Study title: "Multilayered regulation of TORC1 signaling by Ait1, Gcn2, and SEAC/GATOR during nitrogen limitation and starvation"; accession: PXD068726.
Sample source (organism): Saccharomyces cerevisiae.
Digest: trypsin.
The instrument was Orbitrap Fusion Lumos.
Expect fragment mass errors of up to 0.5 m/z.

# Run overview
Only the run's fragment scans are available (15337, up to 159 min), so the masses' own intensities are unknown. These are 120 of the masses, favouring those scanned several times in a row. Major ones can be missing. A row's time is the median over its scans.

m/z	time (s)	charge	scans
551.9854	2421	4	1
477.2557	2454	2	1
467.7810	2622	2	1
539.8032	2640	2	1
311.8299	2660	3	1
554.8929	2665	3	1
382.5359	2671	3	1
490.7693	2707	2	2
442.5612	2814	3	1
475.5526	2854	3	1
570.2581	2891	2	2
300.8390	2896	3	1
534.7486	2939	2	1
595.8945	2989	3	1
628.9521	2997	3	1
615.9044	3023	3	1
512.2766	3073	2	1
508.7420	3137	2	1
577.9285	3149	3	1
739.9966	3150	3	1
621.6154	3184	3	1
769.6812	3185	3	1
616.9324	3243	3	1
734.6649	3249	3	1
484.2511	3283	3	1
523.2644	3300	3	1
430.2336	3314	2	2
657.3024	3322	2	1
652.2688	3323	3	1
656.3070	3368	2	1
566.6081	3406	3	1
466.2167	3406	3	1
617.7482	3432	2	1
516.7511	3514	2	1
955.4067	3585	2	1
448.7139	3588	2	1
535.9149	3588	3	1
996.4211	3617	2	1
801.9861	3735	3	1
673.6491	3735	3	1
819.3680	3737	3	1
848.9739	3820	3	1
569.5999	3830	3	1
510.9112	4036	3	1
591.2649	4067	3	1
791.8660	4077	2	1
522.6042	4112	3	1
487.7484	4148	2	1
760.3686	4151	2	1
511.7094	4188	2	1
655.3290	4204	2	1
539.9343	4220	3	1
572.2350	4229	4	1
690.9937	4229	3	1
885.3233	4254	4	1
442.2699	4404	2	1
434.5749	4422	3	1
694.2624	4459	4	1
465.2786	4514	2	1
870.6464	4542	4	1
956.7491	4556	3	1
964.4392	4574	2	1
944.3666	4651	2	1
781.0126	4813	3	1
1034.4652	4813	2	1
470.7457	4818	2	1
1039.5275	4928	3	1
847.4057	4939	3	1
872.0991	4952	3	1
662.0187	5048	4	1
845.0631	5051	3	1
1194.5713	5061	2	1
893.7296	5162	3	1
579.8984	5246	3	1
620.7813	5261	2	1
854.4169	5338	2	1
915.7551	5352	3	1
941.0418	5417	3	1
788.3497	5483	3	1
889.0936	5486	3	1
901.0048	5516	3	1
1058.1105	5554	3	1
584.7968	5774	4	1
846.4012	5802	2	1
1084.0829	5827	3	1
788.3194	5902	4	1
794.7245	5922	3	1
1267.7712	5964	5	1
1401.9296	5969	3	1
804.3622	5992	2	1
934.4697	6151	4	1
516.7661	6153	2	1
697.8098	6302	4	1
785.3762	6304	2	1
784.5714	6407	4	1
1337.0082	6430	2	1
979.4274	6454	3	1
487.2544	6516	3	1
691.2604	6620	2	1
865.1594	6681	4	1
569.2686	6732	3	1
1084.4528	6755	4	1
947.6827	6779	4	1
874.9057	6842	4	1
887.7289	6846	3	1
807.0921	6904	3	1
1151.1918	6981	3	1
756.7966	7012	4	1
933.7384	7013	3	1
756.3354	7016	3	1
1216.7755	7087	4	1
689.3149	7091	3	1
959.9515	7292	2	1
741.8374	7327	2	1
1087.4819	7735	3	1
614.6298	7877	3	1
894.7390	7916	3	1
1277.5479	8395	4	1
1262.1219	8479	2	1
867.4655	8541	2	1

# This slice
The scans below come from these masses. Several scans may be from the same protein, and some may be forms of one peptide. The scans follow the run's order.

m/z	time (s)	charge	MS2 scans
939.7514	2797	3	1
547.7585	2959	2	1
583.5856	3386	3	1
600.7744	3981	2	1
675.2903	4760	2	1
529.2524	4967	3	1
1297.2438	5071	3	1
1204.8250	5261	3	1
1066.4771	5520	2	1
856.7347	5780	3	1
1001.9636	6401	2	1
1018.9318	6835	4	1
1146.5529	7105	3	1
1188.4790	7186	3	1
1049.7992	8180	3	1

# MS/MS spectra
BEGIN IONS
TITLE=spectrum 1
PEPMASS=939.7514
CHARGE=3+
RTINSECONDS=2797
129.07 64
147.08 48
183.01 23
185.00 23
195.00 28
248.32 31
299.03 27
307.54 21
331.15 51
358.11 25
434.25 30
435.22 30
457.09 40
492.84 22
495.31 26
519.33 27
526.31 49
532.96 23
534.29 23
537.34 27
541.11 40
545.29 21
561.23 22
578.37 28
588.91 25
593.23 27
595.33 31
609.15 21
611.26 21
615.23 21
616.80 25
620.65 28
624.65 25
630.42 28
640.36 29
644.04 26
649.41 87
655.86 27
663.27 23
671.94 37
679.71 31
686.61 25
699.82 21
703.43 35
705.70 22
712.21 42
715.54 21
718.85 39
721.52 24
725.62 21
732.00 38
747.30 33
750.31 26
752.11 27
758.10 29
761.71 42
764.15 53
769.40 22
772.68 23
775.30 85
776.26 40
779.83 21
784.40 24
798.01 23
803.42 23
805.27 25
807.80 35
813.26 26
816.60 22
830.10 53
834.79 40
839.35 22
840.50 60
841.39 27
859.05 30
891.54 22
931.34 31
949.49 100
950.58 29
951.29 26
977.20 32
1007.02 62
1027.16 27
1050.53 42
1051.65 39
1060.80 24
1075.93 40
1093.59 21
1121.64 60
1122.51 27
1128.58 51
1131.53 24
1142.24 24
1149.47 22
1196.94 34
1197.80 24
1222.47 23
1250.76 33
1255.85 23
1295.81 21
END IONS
Top hit: unknown

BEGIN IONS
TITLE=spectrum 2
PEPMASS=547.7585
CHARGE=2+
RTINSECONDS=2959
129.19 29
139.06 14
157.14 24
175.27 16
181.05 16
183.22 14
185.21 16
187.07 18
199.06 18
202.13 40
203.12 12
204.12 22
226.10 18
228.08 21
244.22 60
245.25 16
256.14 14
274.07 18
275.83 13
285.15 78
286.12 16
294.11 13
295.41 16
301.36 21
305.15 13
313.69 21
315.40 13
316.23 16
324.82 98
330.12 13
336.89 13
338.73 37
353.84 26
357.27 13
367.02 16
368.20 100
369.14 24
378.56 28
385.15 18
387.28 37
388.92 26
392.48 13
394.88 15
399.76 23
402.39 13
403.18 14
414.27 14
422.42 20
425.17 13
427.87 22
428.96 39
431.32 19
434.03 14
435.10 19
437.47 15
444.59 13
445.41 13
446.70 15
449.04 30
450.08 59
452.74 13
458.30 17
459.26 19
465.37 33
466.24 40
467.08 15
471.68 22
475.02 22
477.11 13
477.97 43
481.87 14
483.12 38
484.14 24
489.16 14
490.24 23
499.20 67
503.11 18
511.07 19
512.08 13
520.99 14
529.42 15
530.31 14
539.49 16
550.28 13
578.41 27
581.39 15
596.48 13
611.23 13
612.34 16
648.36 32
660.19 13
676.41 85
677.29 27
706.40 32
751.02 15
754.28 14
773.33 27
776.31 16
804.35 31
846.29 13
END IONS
Top hit: RQT[+79.9663]PLQSNA
Conf.: very high, 98%
Protein: General negative regulator of transcription subunit 1 (CDC39, P25655)
Peak identities:
204.12	y2
285.15	b2
466.24	b3
676.41	b5
338.73	b5²⁺
804.35	b6
368.20	b3-H3PO4
465.37	b4-H3PO4
578.41	b5-H3PO4
706.40	b6-H3PO4
129.19	a1
499.20	prec-H3PO4²⁺
369.14	b3-H3PO4 13C
467.08	b3 13C
677.29	b5 13C

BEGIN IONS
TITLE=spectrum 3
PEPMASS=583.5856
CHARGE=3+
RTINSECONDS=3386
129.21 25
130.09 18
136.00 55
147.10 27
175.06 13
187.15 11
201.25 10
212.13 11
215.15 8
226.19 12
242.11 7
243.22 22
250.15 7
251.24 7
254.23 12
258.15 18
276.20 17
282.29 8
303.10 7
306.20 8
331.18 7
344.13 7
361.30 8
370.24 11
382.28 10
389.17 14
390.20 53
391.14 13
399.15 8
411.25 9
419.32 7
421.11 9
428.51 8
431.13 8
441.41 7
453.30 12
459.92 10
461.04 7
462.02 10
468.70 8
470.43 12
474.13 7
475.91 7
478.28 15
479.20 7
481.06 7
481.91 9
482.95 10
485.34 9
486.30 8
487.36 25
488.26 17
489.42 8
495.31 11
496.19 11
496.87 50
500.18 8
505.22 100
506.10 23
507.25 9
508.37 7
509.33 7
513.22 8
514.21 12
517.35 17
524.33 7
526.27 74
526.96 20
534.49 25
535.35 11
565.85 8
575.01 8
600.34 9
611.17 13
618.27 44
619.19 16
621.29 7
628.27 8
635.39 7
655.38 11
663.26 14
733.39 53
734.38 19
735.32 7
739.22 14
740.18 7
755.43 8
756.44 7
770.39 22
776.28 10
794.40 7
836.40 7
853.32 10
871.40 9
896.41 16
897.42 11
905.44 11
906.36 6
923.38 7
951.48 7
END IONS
Top hit: KNS[+79.9663]SNQNYDIDSGAR
Conf.: moderate, 65%
Not ruled out: KNSS[+79.9663]NQNYDIDSGAR [very low, 35%]
Positional isomers that this scan does not fully resolve.
Protein: Flocculation suppression protein (SFL1, P20134)
Peak identities (top candidate):
175.06	y1
303.10	y3
390.20	y4
505.22	y5
618.27	y6
733.39	y7
896.41	y8
243.22	b2
611.17	b5
306.20	b5²⁺
739.22	b6
370.24	b6²⁺
853.32	b7
600.34	y6-H2O
496.87	y9-H2O²⁺
399.15	b4-H3PO4
513.22	b5-H3PO4
755.43	b7-H3PO4
459.92	b8-H3PO4²⁺
517.35	b9-H3PO4²⁺
215.15	a2
136.00	Y immonium
391.14	y4 13C
506.10	y5 13C
619.19	y6 13C
734.38	y7 13C
740.18	b6 13C
897.42	y8 13C

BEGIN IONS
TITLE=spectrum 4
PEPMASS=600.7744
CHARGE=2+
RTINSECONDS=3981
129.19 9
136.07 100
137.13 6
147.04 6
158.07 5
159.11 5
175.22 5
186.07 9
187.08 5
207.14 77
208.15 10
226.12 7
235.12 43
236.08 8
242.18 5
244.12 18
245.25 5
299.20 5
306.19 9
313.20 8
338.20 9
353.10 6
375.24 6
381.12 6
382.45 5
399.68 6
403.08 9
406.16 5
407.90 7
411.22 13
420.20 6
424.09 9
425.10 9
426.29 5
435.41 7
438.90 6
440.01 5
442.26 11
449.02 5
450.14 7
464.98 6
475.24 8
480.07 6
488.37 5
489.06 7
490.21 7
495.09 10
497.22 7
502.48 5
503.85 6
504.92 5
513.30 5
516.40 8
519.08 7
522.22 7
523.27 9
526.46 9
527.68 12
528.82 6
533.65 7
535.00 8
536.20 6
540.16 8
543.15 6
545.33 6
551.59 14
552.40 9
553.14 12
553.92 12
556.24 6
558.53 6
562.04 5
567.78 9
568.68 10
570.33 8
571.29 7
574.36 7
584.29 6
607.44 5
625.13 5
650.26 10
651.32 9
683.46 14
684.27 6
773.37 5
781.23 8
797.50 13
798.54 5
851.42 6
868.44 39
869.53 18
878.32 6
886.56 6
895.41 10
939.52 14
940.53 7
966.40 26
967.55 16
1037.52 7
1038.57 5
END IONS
Top hit: YAANLQES[+79.9663]PK
Conf.: very high, 99%
Protein: Chitin synthase 2 (CHS2, P14180)
Peak identities:
147.04	y1
244.12	y2
411.22	y3
540.16	y4
781.23	y6
895.41	y7
966.40	y8
1037.52	y9
235.12	b2
306.19	b3
420.20	b4
129.19	y1-H2O
226.12	y2-H2O
313.20	y3-H3PO4
442.26	y4-H3PO4
522.22	y4-H2O
523.27	y4-NH3
570.33	y5-H3PO4
650.26	y5-H2O
683.46	y6-H3PO4
797.50	y7-H3PO4
868.44	y8-H3PO4
939.52	y9-H3PO4
403.08	b4-NH3
773.37	b7-NH3
207.14	a2
684.27	y6-H3PO4 13C
798.54	y7-H3PO4 13C
869.53	y8-H3PO4 13C
940.53	y9-H3PO4 13C
967.55	y8 13C
1038.57	y9 13C

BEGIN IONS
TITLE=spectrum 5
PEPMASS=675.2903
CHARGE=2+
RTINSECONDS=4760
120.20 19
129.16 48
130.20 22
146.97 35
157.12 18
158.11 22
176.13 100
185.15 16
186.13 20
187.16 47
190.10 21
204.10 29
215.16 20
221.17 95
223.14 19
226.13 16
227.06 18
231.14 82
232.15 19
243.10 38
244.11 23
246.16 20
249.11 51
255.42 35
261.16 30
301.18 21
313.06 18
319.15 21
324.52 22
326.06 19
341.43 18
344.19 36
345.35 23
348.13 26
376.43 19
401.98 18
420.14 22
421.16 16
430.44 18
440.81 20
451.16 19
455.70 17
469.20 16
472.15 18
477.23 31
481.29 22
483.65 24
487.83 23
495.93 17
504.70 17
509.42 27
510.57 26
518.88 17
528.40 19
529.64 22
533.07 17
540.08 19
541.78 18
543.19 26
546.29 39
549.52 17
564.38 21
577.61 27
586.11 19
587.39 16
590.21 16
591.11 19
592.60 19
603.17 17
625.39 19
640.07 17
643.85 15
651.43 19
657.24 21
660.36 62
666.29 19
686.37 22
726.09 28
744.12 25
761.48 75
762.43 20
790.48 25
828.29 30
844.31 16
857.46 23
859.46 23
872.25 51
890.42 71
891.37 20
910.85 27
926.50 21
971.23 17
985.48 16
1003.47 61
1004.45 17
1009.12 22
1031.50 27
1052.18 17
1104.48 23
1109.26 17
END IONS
Top hit: FTLETNS[+79.9663]ESNK
Conf.: high, 95%
Protein: SIR4-interacting protein SIF2 (SIF2, P38262)
Peak identities:
146.97	y1
261.16	y2
348.13	y3
477.23	y4
859.46	y7
249.11	b2
129.16	y1-H2O
243.10	y2-H2O
546.29	y5-H3PO4
660.36	y6-H3PO4
761.48	y7-H3PO4
890.42	y8-H3PO4
1003.47	y9-H3PO4
1104.48	y10-H3PO4
231.14	b2-H2O
344.19	b3-H2O
221.17	a2
666.29	prec-H2O²⁺
762.43	y7-H3PO4 13C
891.37	y8-H3PO4 13C
1004.45	y9-H3PO4 13C

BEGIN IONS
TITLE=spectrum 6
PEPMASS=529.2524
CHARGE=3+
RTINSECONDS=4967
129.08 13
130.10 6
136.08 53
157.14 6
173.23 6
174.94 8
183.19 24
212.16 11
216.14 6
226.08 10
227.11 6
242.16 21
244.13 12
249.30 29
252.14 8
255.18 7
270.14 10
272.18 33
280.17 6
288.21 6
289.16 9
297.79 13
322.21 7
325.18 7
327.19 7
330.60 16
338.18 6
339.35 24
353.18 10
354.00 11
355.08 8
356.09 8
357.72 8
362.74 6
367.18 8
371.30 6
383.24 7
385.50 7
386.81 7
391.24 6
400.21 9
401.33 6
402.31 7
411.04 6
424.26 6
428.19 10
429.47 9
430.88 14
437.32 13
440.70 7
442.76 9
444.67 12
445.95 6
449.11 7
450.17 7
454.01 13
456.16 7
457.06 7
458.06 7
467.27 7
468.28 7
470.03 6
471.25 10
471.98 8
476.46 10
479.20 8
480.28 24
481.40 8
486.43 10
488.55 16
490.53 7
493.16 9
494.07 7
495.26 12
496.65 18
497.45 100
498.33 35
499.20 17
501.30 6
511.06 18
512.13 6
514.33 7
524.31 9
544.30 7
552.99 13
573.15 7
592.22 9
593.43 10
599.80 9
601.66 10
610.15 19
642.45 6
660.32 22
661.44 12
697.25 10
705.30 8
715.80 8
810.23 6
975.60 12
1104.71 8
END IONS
Top hit: SS[+79.9663]LNEDSLYPKPR
Conf.: low, 55%
Not ruled out: S[+79.9663]SLNEDSLYPKPR [low, 45%]
Positional isomers that this scan does not fully resolve.
Protein: Flocculation suppression protein (SFL1, P20134)
Peak identities (top candidate):
272.18	y2
400.21	y3
497.45	y4
249.30	y4²⁺
660.32	y5
430.88	y7²⁺
975.60	y8
488.55	y8²⁺
1104.71	y9
552.99	y9²⁺
610.15	y10²⁺
383.24	y3-NH3
270.14	b3-H3PO4
136.08	Y immonium
498.33	y4 13C

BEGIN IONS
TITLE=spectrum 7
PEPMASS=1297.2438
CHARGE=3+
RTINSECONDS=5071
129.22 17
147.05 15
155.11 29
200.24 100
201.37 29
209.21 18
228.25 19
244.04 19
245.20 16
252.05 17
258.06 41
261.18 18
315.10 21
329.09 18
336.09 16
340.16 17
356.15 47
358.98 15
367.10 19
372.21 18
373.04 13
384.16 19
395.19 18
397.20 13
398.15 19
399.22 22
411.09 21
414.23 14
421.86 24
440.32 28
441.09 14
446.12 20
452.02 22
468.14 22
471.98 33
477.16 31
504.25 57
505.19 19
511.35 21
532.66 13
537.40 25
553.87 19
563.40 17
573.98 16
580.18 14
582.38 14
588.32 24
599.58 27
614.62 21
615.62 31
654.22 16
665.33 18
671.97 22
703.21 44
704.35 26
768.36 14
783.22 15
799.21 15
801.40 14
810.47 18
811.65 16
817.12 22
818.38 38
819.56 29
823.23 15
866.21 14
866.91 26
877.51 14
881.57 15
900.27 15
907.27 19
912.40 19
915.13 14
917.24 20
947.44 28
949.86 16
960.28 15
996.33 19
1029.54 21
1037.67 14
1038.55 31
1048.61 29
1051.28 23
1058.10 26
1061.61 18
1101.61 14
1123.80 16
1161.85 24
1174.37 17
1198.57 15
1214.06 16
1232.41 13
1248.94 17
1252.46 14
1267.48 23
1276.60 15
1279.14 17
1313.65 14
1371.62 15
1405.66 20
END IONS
Top hit: NLQEGTGLGDGEGAQNNNKDVEQDEDLTEDAQNENK at M+1
Conf.: low, 40%
Not ruled out: NLQEGTGLGDGEGAQN[+0.9840]NNKDVEQDEDLTEDAQNENK [very low, 25%]; NLQEGTGLGDGEGAQNNN[+0.9840]KDVEQDEDLTEDAQNENK [very low, 10%]; NLQEGTGLGDGEGAQNN[+0.9840]NKDVEQDEDLTEDAQNENK [very low, 10%]
The 1 Da shift has two readings: isotope or deamidation.
Protein: Midasin (MDN1, Q12019)
Peak identities (top candidate):
147.05	y1
261.18	y2
504.25	y4
703.21	y6
818.38	y7
947.44	y8
1048.61	y9
1276.60	y11
1405.66	y12
228.25	b2
356.15	b3
372.21	y3-H2O
801.40	y7-NH3
200.24	a2
505.19	y4 13C
704.35	y6 13C

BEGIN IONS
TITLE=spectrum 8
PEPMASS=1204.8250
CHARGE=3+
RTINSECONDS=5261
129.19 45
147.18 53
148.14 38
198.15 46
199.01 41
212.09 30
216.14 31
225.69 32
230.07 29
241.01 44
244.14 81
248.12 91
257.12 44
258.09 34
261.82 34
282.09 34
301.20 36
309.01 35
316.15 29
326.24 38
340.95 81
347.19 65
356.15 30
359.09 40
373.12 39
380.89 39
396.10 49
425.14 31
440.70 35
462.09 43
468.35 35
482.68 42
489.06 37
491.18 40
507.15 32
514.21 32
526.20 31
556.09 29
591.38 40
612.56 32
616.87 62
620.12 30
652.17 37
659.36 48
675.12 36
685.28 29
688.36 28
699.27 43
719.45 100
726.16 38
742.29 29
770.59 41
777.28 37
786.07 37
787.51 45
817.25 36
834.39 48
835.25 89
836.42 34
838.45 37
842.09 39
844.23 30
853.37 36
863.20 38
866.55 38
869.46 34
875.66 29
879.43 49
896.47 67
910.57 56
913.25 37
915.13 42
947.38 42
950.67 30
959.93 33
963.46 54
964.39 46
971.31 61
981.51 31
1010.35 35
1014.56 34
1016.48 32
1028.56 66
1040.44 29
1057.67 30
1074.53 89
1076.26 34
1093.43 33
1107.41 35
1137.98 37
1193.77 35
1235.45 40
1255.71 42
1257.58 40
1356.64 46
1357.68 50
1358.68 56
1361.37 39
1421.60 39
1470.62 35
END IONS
Top hit: GAGADATDTQEQDDVGGSGT[+79.9663]TQNTYEEDQEDVTK
Conf.: very low, 25%
Not ruled out: GAGADATDTQEQDDVGGS[+79.9663]GTTQNTYEEDQEDVTK [very low, 25%]; GAGADATDTQEQDDVGGSGTT[+79.9663]QNTYEEDQEDVTK [very low, 15%]; GAGADATDT[+79.9663]QEQDDVGGSGTTQNTYEEDQEDVTK [very low, 10%]
Positional isomers that this scan does not fully resolve.
Protein: Midasin (MDN1, Q12019), if the peptide is right
Peak identities (top candidate):
147.18	y1
248.12	y2
347.19	y3
591.38	y5
719.45	y6
834.39	y7
963.46	y8
1255.71	y10
1356.64	y11
1470.62	y12
257.12	b4
659.36	b8
688.36	b14²⁺
838.45	b18²⁺
230.07	y2-H2O
742.29	b9-H2O
129.19	b2 or y1-H2O
1357.68	y11 13C

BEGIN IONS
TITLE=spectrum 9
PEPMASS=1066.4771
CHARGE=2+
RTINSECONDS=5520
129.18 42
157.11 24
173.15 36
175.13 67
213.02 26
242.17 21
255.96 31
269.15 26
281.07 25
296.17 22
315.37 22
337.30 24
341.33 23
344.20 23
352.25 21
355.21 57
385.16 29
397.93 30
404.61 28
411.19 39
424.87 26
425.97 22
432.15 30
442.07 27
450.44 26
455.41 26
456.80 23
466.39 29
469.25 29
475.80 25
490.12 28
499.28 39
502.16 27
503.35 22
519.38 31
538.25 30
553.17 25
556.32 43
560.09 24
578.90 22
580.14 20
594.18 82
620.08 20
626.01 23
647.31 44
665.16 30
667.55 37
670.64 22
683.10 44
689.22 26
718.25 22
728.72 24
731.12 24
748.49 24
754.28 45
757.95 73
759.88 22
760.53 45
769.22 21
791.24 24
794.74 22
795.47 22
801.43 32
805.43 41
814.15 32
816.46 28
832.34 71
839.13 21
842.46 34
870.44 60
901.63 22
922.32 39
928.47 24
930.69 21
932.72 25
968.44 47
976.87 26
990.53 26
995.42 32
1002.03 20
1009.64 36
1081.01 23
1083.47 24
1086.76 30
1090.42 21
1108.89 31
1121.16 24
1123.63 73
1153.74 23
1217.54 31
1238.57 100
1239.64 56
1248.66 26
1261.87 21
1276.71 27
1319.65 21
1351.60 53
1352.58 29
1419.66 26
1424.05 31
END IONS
Top hit: IATS[+79.9663]QEAIDQYNAQATGDR
Conf.: moderate, 65%
Not ruled out: IAT[+79.9663]SQEAIDQYNAQATGDR [very low, 30%]
Positional isomers that this scan does not fully resolve.
Protein: Succinate dehydrogenase assembly factor 4, mitochondrial (SDH8, P38345)
Peak identities (top candidate):
175.13	y1
519.38	y5
647.31	y6
718.25	y7
832.34	y8
995.42	y9
1123.63	y10
1238.57	y11
620.08	y11²⁺
1351.60	y12
355.21	b4-H3PO4
157.11	a2 or y1-H2O
553.17	a5 or y10-H2O²⁺
1239.64	y11 13C
1352.58	y12 13C

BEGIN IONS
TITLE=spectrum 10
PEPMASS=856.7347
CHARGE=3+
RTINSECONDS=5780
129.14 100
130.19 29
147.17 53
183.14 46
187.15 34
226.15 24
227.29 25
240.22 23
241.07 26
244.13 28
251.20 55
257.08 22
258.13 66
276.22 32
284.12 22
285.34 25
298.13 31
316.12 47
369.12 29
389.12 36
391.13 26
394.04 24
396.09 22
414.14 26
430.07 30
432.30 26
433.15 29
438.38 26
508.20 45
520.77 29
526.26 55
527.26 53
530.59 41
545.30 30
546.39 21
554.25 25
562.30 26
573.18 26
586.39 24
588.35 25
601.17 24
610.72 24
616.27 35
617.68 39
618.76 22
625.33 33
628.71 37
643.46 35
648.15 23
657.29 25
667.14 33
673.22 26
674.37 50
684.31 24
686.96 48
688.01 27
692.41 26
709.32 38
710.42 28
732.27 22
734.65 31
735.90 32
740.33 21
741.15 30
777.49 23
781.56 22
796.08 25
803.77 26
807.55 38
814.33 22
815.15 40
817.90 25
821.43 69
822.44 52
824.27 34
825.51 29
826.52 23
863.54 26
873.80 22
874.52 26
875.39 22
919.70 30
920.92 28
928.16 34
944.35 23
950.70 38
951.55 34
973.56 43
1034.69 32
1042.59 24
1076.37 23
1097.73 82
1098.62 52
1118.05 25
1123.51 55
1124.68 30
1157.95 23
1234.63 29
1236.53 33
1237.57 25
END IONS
Top hit: KEGDDAPES[+79.9663]PDIHFEPVVHLEK
Conf.: very high, 99%
Protein: Ran-specific GTPase-activating protein 1 (YRB1, P41920)
Peak identities:
147.17	y1
276.22	y2
389.12	y3
526.26	y4
625.33	y5
821.43	y7
950.70	y8
1097.73	y9
1234.63	y10
674.37	y11²⁺
520.77	y13³⁺
258.13	b2
430.07	b4
545.30	b5
616.27	b6
874.52	b15²⁺
129.14	y1-H2O
240.22	b2-H2O
241.07	b2-NH3
562.30	b11-H3PO4²⁺
814.33	y21³⁺ or a8
928.16	y16-H3PO4²⁺ or y15²⁺
824.27	prec-H3PO4³⁺
1098.62	y9 13C

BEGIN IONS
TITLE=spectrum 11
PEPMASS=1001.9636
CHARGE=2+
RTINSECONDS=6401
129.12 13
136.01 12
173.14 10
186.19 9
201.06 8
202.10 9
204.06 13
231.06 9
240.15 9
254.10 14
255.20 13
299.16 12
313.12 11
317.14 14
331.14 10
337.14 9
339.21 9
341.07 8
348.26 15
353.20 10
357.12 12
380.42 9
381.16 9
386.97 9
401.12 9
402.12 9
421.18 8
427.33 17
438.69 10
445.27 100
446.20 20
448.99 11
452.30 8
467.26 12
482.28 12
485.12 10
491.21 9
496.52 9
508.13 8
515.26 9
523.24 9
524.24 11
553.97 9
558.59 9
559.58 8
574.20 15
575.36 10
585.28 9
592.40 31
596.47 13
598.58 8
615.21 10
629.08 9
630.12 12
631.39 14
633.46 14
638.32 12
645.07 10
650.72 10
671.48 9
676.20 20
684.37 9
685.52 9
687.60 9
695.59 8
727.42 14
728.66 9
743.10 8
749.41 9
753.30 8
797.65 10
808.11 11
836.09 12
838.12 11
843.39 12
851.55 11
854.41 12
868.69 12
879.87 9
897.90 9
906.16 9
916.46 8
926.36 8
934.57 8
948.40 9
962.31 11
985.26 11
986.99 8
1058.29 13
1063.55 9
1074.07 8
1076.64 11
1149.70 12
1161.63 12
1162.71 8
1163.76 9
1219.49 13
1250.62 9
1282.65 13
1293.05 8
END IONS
Top hit: ANS[+79.9663]FTQLAQNQQFPGSGK
Conf.: high, 85%
Not ruled out: ANSFT[+79.9663]QLAQNQQFPGSGK [very low, 15%]
Positional isomers that this scan does not fully resolve.
Protein: SED5-binding protein 2 (SFB2, P53953)
Peak identities (top candidate):
204.06	y2
348.26	y4
445.27	y5
592.40	y6
1161.63	y11
353.20	b3
129.12	y1-H2O
427.33	y5-H2O
631.39	b6-H3PO4
186.19	b2 or y2-H2O
446.20	y5 13C
1162.71	y11 13C

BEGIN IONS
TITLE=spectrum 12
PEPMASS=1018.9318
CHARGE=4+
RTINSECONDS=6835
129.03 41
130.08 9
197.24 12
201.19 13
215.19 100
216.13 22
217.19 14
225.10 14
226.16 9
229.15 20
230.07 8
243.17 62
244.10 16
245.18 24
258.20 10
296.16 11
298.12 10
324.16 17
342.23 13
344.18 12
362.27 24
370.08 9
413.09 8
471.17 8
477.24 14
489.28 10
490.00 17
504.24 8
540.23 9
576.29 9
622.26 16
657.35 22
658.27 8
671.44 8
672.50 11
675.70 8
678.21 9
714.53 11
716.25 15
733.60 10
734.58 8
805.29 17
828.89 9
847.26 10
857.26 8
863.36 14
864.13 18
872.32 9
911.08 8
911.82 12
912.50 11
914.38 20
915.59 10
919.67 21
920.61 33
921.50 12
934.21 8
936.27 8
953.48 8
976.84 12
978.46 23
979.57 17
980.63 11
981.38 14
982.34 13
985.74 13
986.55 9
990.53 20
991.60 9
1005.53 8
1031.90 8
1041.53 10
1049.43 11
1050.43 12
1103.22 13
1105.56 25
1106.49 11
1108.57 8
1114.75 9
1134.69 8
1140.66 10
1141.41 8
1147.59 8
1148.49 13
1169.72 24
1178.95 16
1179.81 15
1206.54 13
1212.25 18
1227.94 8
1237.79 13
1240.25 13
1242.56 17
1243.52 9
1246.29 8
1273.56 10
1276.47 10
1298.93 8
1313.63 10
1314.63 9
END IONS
Top hit: ELVEDADDEKMDIDEEEMLS[+79.9663]DIDAHDANNDVDSKK
Conf.: very high, 99%
Protein: Midasin (MDN1, Q12019)
Peak identities:
362.27	y3
477.24	y4
576.29	y5
990.53	y9
1105.56	y10
1242.56	y11
1313.63	y12
857.26	y22³⁺
243.17	b2
342.23	b3
657.35	b6
129.03	y1-H2O
258.20	y2-NH3
215.19	a2
658.27	b6 13C
991.60	y9 13C
1106.49	y10 13C
1243.52	y11 13C
1314.63	y12 13C

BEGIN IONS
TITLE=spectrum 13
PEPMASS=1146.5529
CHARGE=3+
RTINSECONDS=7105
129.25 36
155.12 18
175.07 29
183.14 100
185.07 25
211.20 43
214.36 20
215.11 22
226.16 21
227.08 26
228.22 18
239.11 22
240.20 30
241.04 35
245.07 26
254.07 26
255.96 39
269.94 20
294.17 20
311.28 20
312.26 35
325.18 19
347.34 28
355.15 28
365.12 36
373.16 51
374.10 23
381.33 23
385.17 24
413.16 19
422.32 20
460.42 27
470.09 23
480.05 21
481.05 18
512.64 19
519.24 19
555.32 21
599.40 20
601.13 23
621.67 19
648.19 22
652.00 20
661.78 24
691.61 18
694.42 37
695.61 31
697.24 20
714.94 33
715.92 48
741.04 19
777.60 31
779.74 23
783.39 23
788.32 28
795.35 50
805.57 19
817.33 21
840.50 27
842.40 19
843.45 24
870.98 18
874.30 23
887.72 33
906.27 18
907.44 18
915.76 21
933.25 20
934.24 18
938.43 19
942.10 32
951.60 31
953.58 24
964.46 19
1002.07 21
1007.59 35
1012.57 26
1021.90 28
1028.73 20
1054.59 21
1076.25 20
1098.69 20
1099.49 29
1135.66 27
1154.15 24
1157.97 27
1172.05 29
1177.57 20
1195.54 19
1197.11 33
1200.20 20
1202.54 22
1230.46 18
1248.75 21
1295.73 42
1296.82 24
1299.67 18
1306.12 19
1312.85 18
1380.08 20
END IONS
Top hit: ATTPIAPGVESASQSISST[+79.9663]PT[+79.9663]PVSTDTPLHTVK
Conf.: very low, 20%
Not ruled out: ATTPIAPGVESASQSISS[+79.9663]T[+79.9663]PTPVSTDTPLHTVK [very low, 15%]; ATTPIAPGVESASQSISS[+79.9663]TPT[+79.9663]PVSTDTPLHTVK [very low, 15%]; ATTPIAPGVESASQSIS[+79.9663]ST[+79.9663]PTPVSTDTPLHTVK [very low, 15%]
Positional isomers that this scan does not fully resolve.
Protein: General negative regulator of transcription subunit 5 (NOT5, Q12514), if the peptide is right
Peak identities (top candidate):
347.34	y3
694.42	y6
795.35	y7
1098.69	y10
964.46	y17²⁺
1172.05	y21²⁺
805.57	y22³⁺
555.32	b6
129.25	y1-H2O
155.12	b2-H2O
933.25	b20-H3PO4²⁺ or b19²⁺

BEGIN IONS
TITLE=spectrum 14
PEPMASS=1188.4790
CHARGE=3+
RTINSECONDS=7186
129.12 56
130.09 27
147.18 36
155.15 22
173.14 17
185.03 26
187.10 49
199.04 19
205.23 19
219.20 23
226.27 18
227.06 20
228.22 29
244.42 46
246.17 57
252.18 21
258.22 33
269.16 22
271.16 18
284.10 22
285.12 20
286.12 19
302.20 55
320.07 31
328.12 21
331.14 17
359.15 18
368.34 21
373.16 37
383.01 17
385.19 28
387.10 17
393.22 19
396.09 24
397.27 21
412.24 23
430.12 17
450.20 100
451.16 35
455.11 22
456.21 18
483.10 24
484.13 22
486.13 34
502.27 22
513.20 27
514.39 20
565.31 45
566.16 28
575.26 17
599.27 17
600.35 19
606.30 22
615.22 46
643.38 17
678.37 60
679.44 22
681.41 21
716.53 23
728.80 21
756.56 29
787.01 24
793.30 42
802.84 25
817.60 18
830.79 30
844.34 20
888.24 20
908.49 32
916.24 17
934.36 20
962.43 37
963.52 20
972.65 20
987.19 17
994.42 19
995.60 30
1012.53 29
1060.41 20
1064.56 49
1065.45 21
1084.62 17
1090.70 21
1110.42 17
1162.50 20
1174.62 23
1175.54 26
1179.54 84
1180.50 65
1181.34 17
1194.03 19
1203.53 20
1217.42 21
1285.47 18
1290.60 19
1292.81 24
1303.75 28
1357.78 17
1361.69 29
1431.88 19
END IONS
Top hit: AGEDGASTVERETQEDDT[+79.9663]NSIDS[+79.9663]SDDLDGFVK at M+1
Conf.: very low, 25%
Not ruled out: AGEDGAS[+79.9663]TVERETQEDDTNSIDS[+79.9663]SDDLDGFVK at M+1 [very low, 15%]; AGEDGAST[+79.9663]VERETQEDDTNSIDS[+79.9663]SDDLDGFVK at M+1 [very low, 15%]; AGEDGASTVERETQEDDTNS[+79.9663]IDS[+79.9663]SDDLDGFVK at M+1 [very low, 15%]
Positional isomers that this scan does not fully resolve.
Protein: SIR4-interacting protein SIF2 (SIF2, P38262), if the peptide is right
Peak identities (top candidate):
147.18	y1
246.17	y2
393.22	y3
450.20	y4
565.31	y5
678.37	y6
793.30	y7
908.49	y8
995.60	y9
1162.50	y10
129.12	b2
258.22	b3
373.16	b4
187.10	b4²⁺
430.12	b5
1303.75	b13
716.53	b14²⁺
228.22	y2-H2O
1064.56	y10-H3PO4
1179.54	y11-H3PO4
994.42	b19-H3PO4²⁺
451.16	y4 13C
679.44	y6 13C
1065.45	y10-H3PO4 13C
1180.50	y11-H3PO4 13C

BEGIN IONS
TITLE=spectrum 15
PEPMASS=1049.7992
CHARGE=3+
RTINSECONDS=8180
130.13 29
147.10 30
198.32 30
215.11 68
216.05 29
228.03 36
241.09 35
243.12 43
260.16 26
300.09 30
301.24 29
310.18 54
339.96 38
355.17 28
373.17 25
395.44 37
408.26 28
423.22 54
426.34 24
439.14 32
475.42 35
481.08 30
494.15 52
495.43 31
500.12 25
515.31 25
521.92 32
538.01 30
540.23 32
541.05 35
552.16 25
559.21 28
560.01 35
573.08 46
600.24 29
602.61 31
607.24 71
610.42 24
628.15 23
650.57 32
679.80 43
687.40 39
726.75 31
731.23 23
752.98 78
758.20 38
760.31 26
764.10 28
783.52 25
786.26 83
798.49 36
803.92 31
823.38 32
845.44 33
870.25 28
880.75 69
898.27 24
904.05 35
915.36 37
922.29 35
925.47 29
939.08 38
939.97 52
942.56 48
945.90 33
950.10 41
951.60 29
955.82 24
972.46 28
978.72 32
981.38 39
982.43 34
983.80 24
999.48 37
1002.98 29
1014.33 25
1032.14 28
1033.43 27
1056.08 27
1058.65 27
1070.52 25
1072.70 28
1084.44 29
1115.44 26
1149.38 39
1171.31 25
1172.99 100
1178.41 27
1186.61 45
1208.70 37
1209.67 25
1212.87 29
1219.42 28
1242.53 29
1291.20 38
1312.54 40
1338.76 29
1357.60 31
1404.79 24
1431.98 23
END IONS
Top hit: LEGADDRLEADDS[+79.9663]DDLENIDSGDLALYK
Conf.: high, 85%
Not ruled out: LEGADDRLEADDSDDLENIDS[+79.9663]GDLALYK [very low, 10%]
Positional isomers that this scan does not fully resolve.
Protein: Translation machinery-associated protein 17 (TMA17, Q12513)
Peak identities (top candidate):
147.10	y1
310.18	y2
423.22	y3
494.15	y4
607.24	y5
981.38	y9
1208.70	y11
783.52	y14²⁺
243.12	b2
300.09	b3
870.25	b8
999.48	b9
500.12	b9²⁺
1070.52	b10
1084.44	b19²⁺
215.11	a2
1209.67	y11 13C

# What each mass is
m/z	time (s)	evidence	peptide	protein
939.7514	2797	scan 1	not assigned	-
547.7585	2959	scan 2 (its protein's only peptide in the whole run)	RQT[+79.9663]PLQSNA	CDC39 (rests on one peptide)
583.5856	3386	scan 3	KNS[+79.9663]SNQNYDIDSGAR (site uncertain)	SFL1
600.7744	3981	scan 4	YAANLQES[+79.9663]PK	CHS2
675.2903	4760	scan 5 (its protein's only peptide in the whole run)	FTLETNS[+79.9663]ESNK	SIF2 (rests on one peptide)
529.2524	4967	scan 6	SS[+79.9663]LNEDSLYPKPR (site uncertain)	SFL1
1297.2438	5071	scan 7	NLQEGTGLGDGEGAQNNNKDVEQDEDLTEDAQNENK at M+1 (uncertain)	MDN1
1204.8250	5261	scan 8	GAGADATDTQEQDDVGGSGT[+79.9663]TQNTYEEDQEDVTK (only a guess)	MDN1, if the peptide is right
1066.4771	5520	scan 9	IATS[+79.9663]QEAIDQYNAQATGDR (site uncertain)	SDH8
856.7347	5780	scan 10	KEGDDAPES[+79.9663]PDIHFEPVVHLEK	YRB1
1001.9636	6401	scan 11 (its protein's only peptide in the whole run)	ANS[+79.9663]FTQLAQNQQFPGSGK (site uncertain)	SFB2 (rests on one peptide)
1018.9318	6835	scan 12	ELVEDADDEKMDIDEEEMLS[+79.9663]DIDAHDANNDVDSKK	MDN1
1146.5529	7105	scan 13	ATTPIAPGVESASQSISST[+79.9663]PT[+79.9663]PVSTDTPLHTVK (only a guess)	NOT5, if the peptide is right
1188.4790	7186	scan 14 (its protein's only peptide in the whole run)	AGEDGASTVERETQEDDT[+79.9663]NSIDS[+79.9663]SDDLDGFVK at M+1 (only a guess)	SIF2, if the peptide is right (rests on one peptide)
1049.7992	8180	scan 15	LEGADDRLEADDS[+79.9663]DDLENIDSGDLALYK (site uncertain)	TMA17

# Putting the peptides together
- Scans 3 and 6: 2 peptides of Flocculation suppression protein (SFL1, P20134). These scans cover residues 218-232 and 598-610 of its 766 residues.
- Scans 7 and 12: 2 peptides of Midasin (MDN1, Q12019). These scans cover residues 4057-4092 and 4536-4570 of its 4910 residues. Scan 8 may belong here too.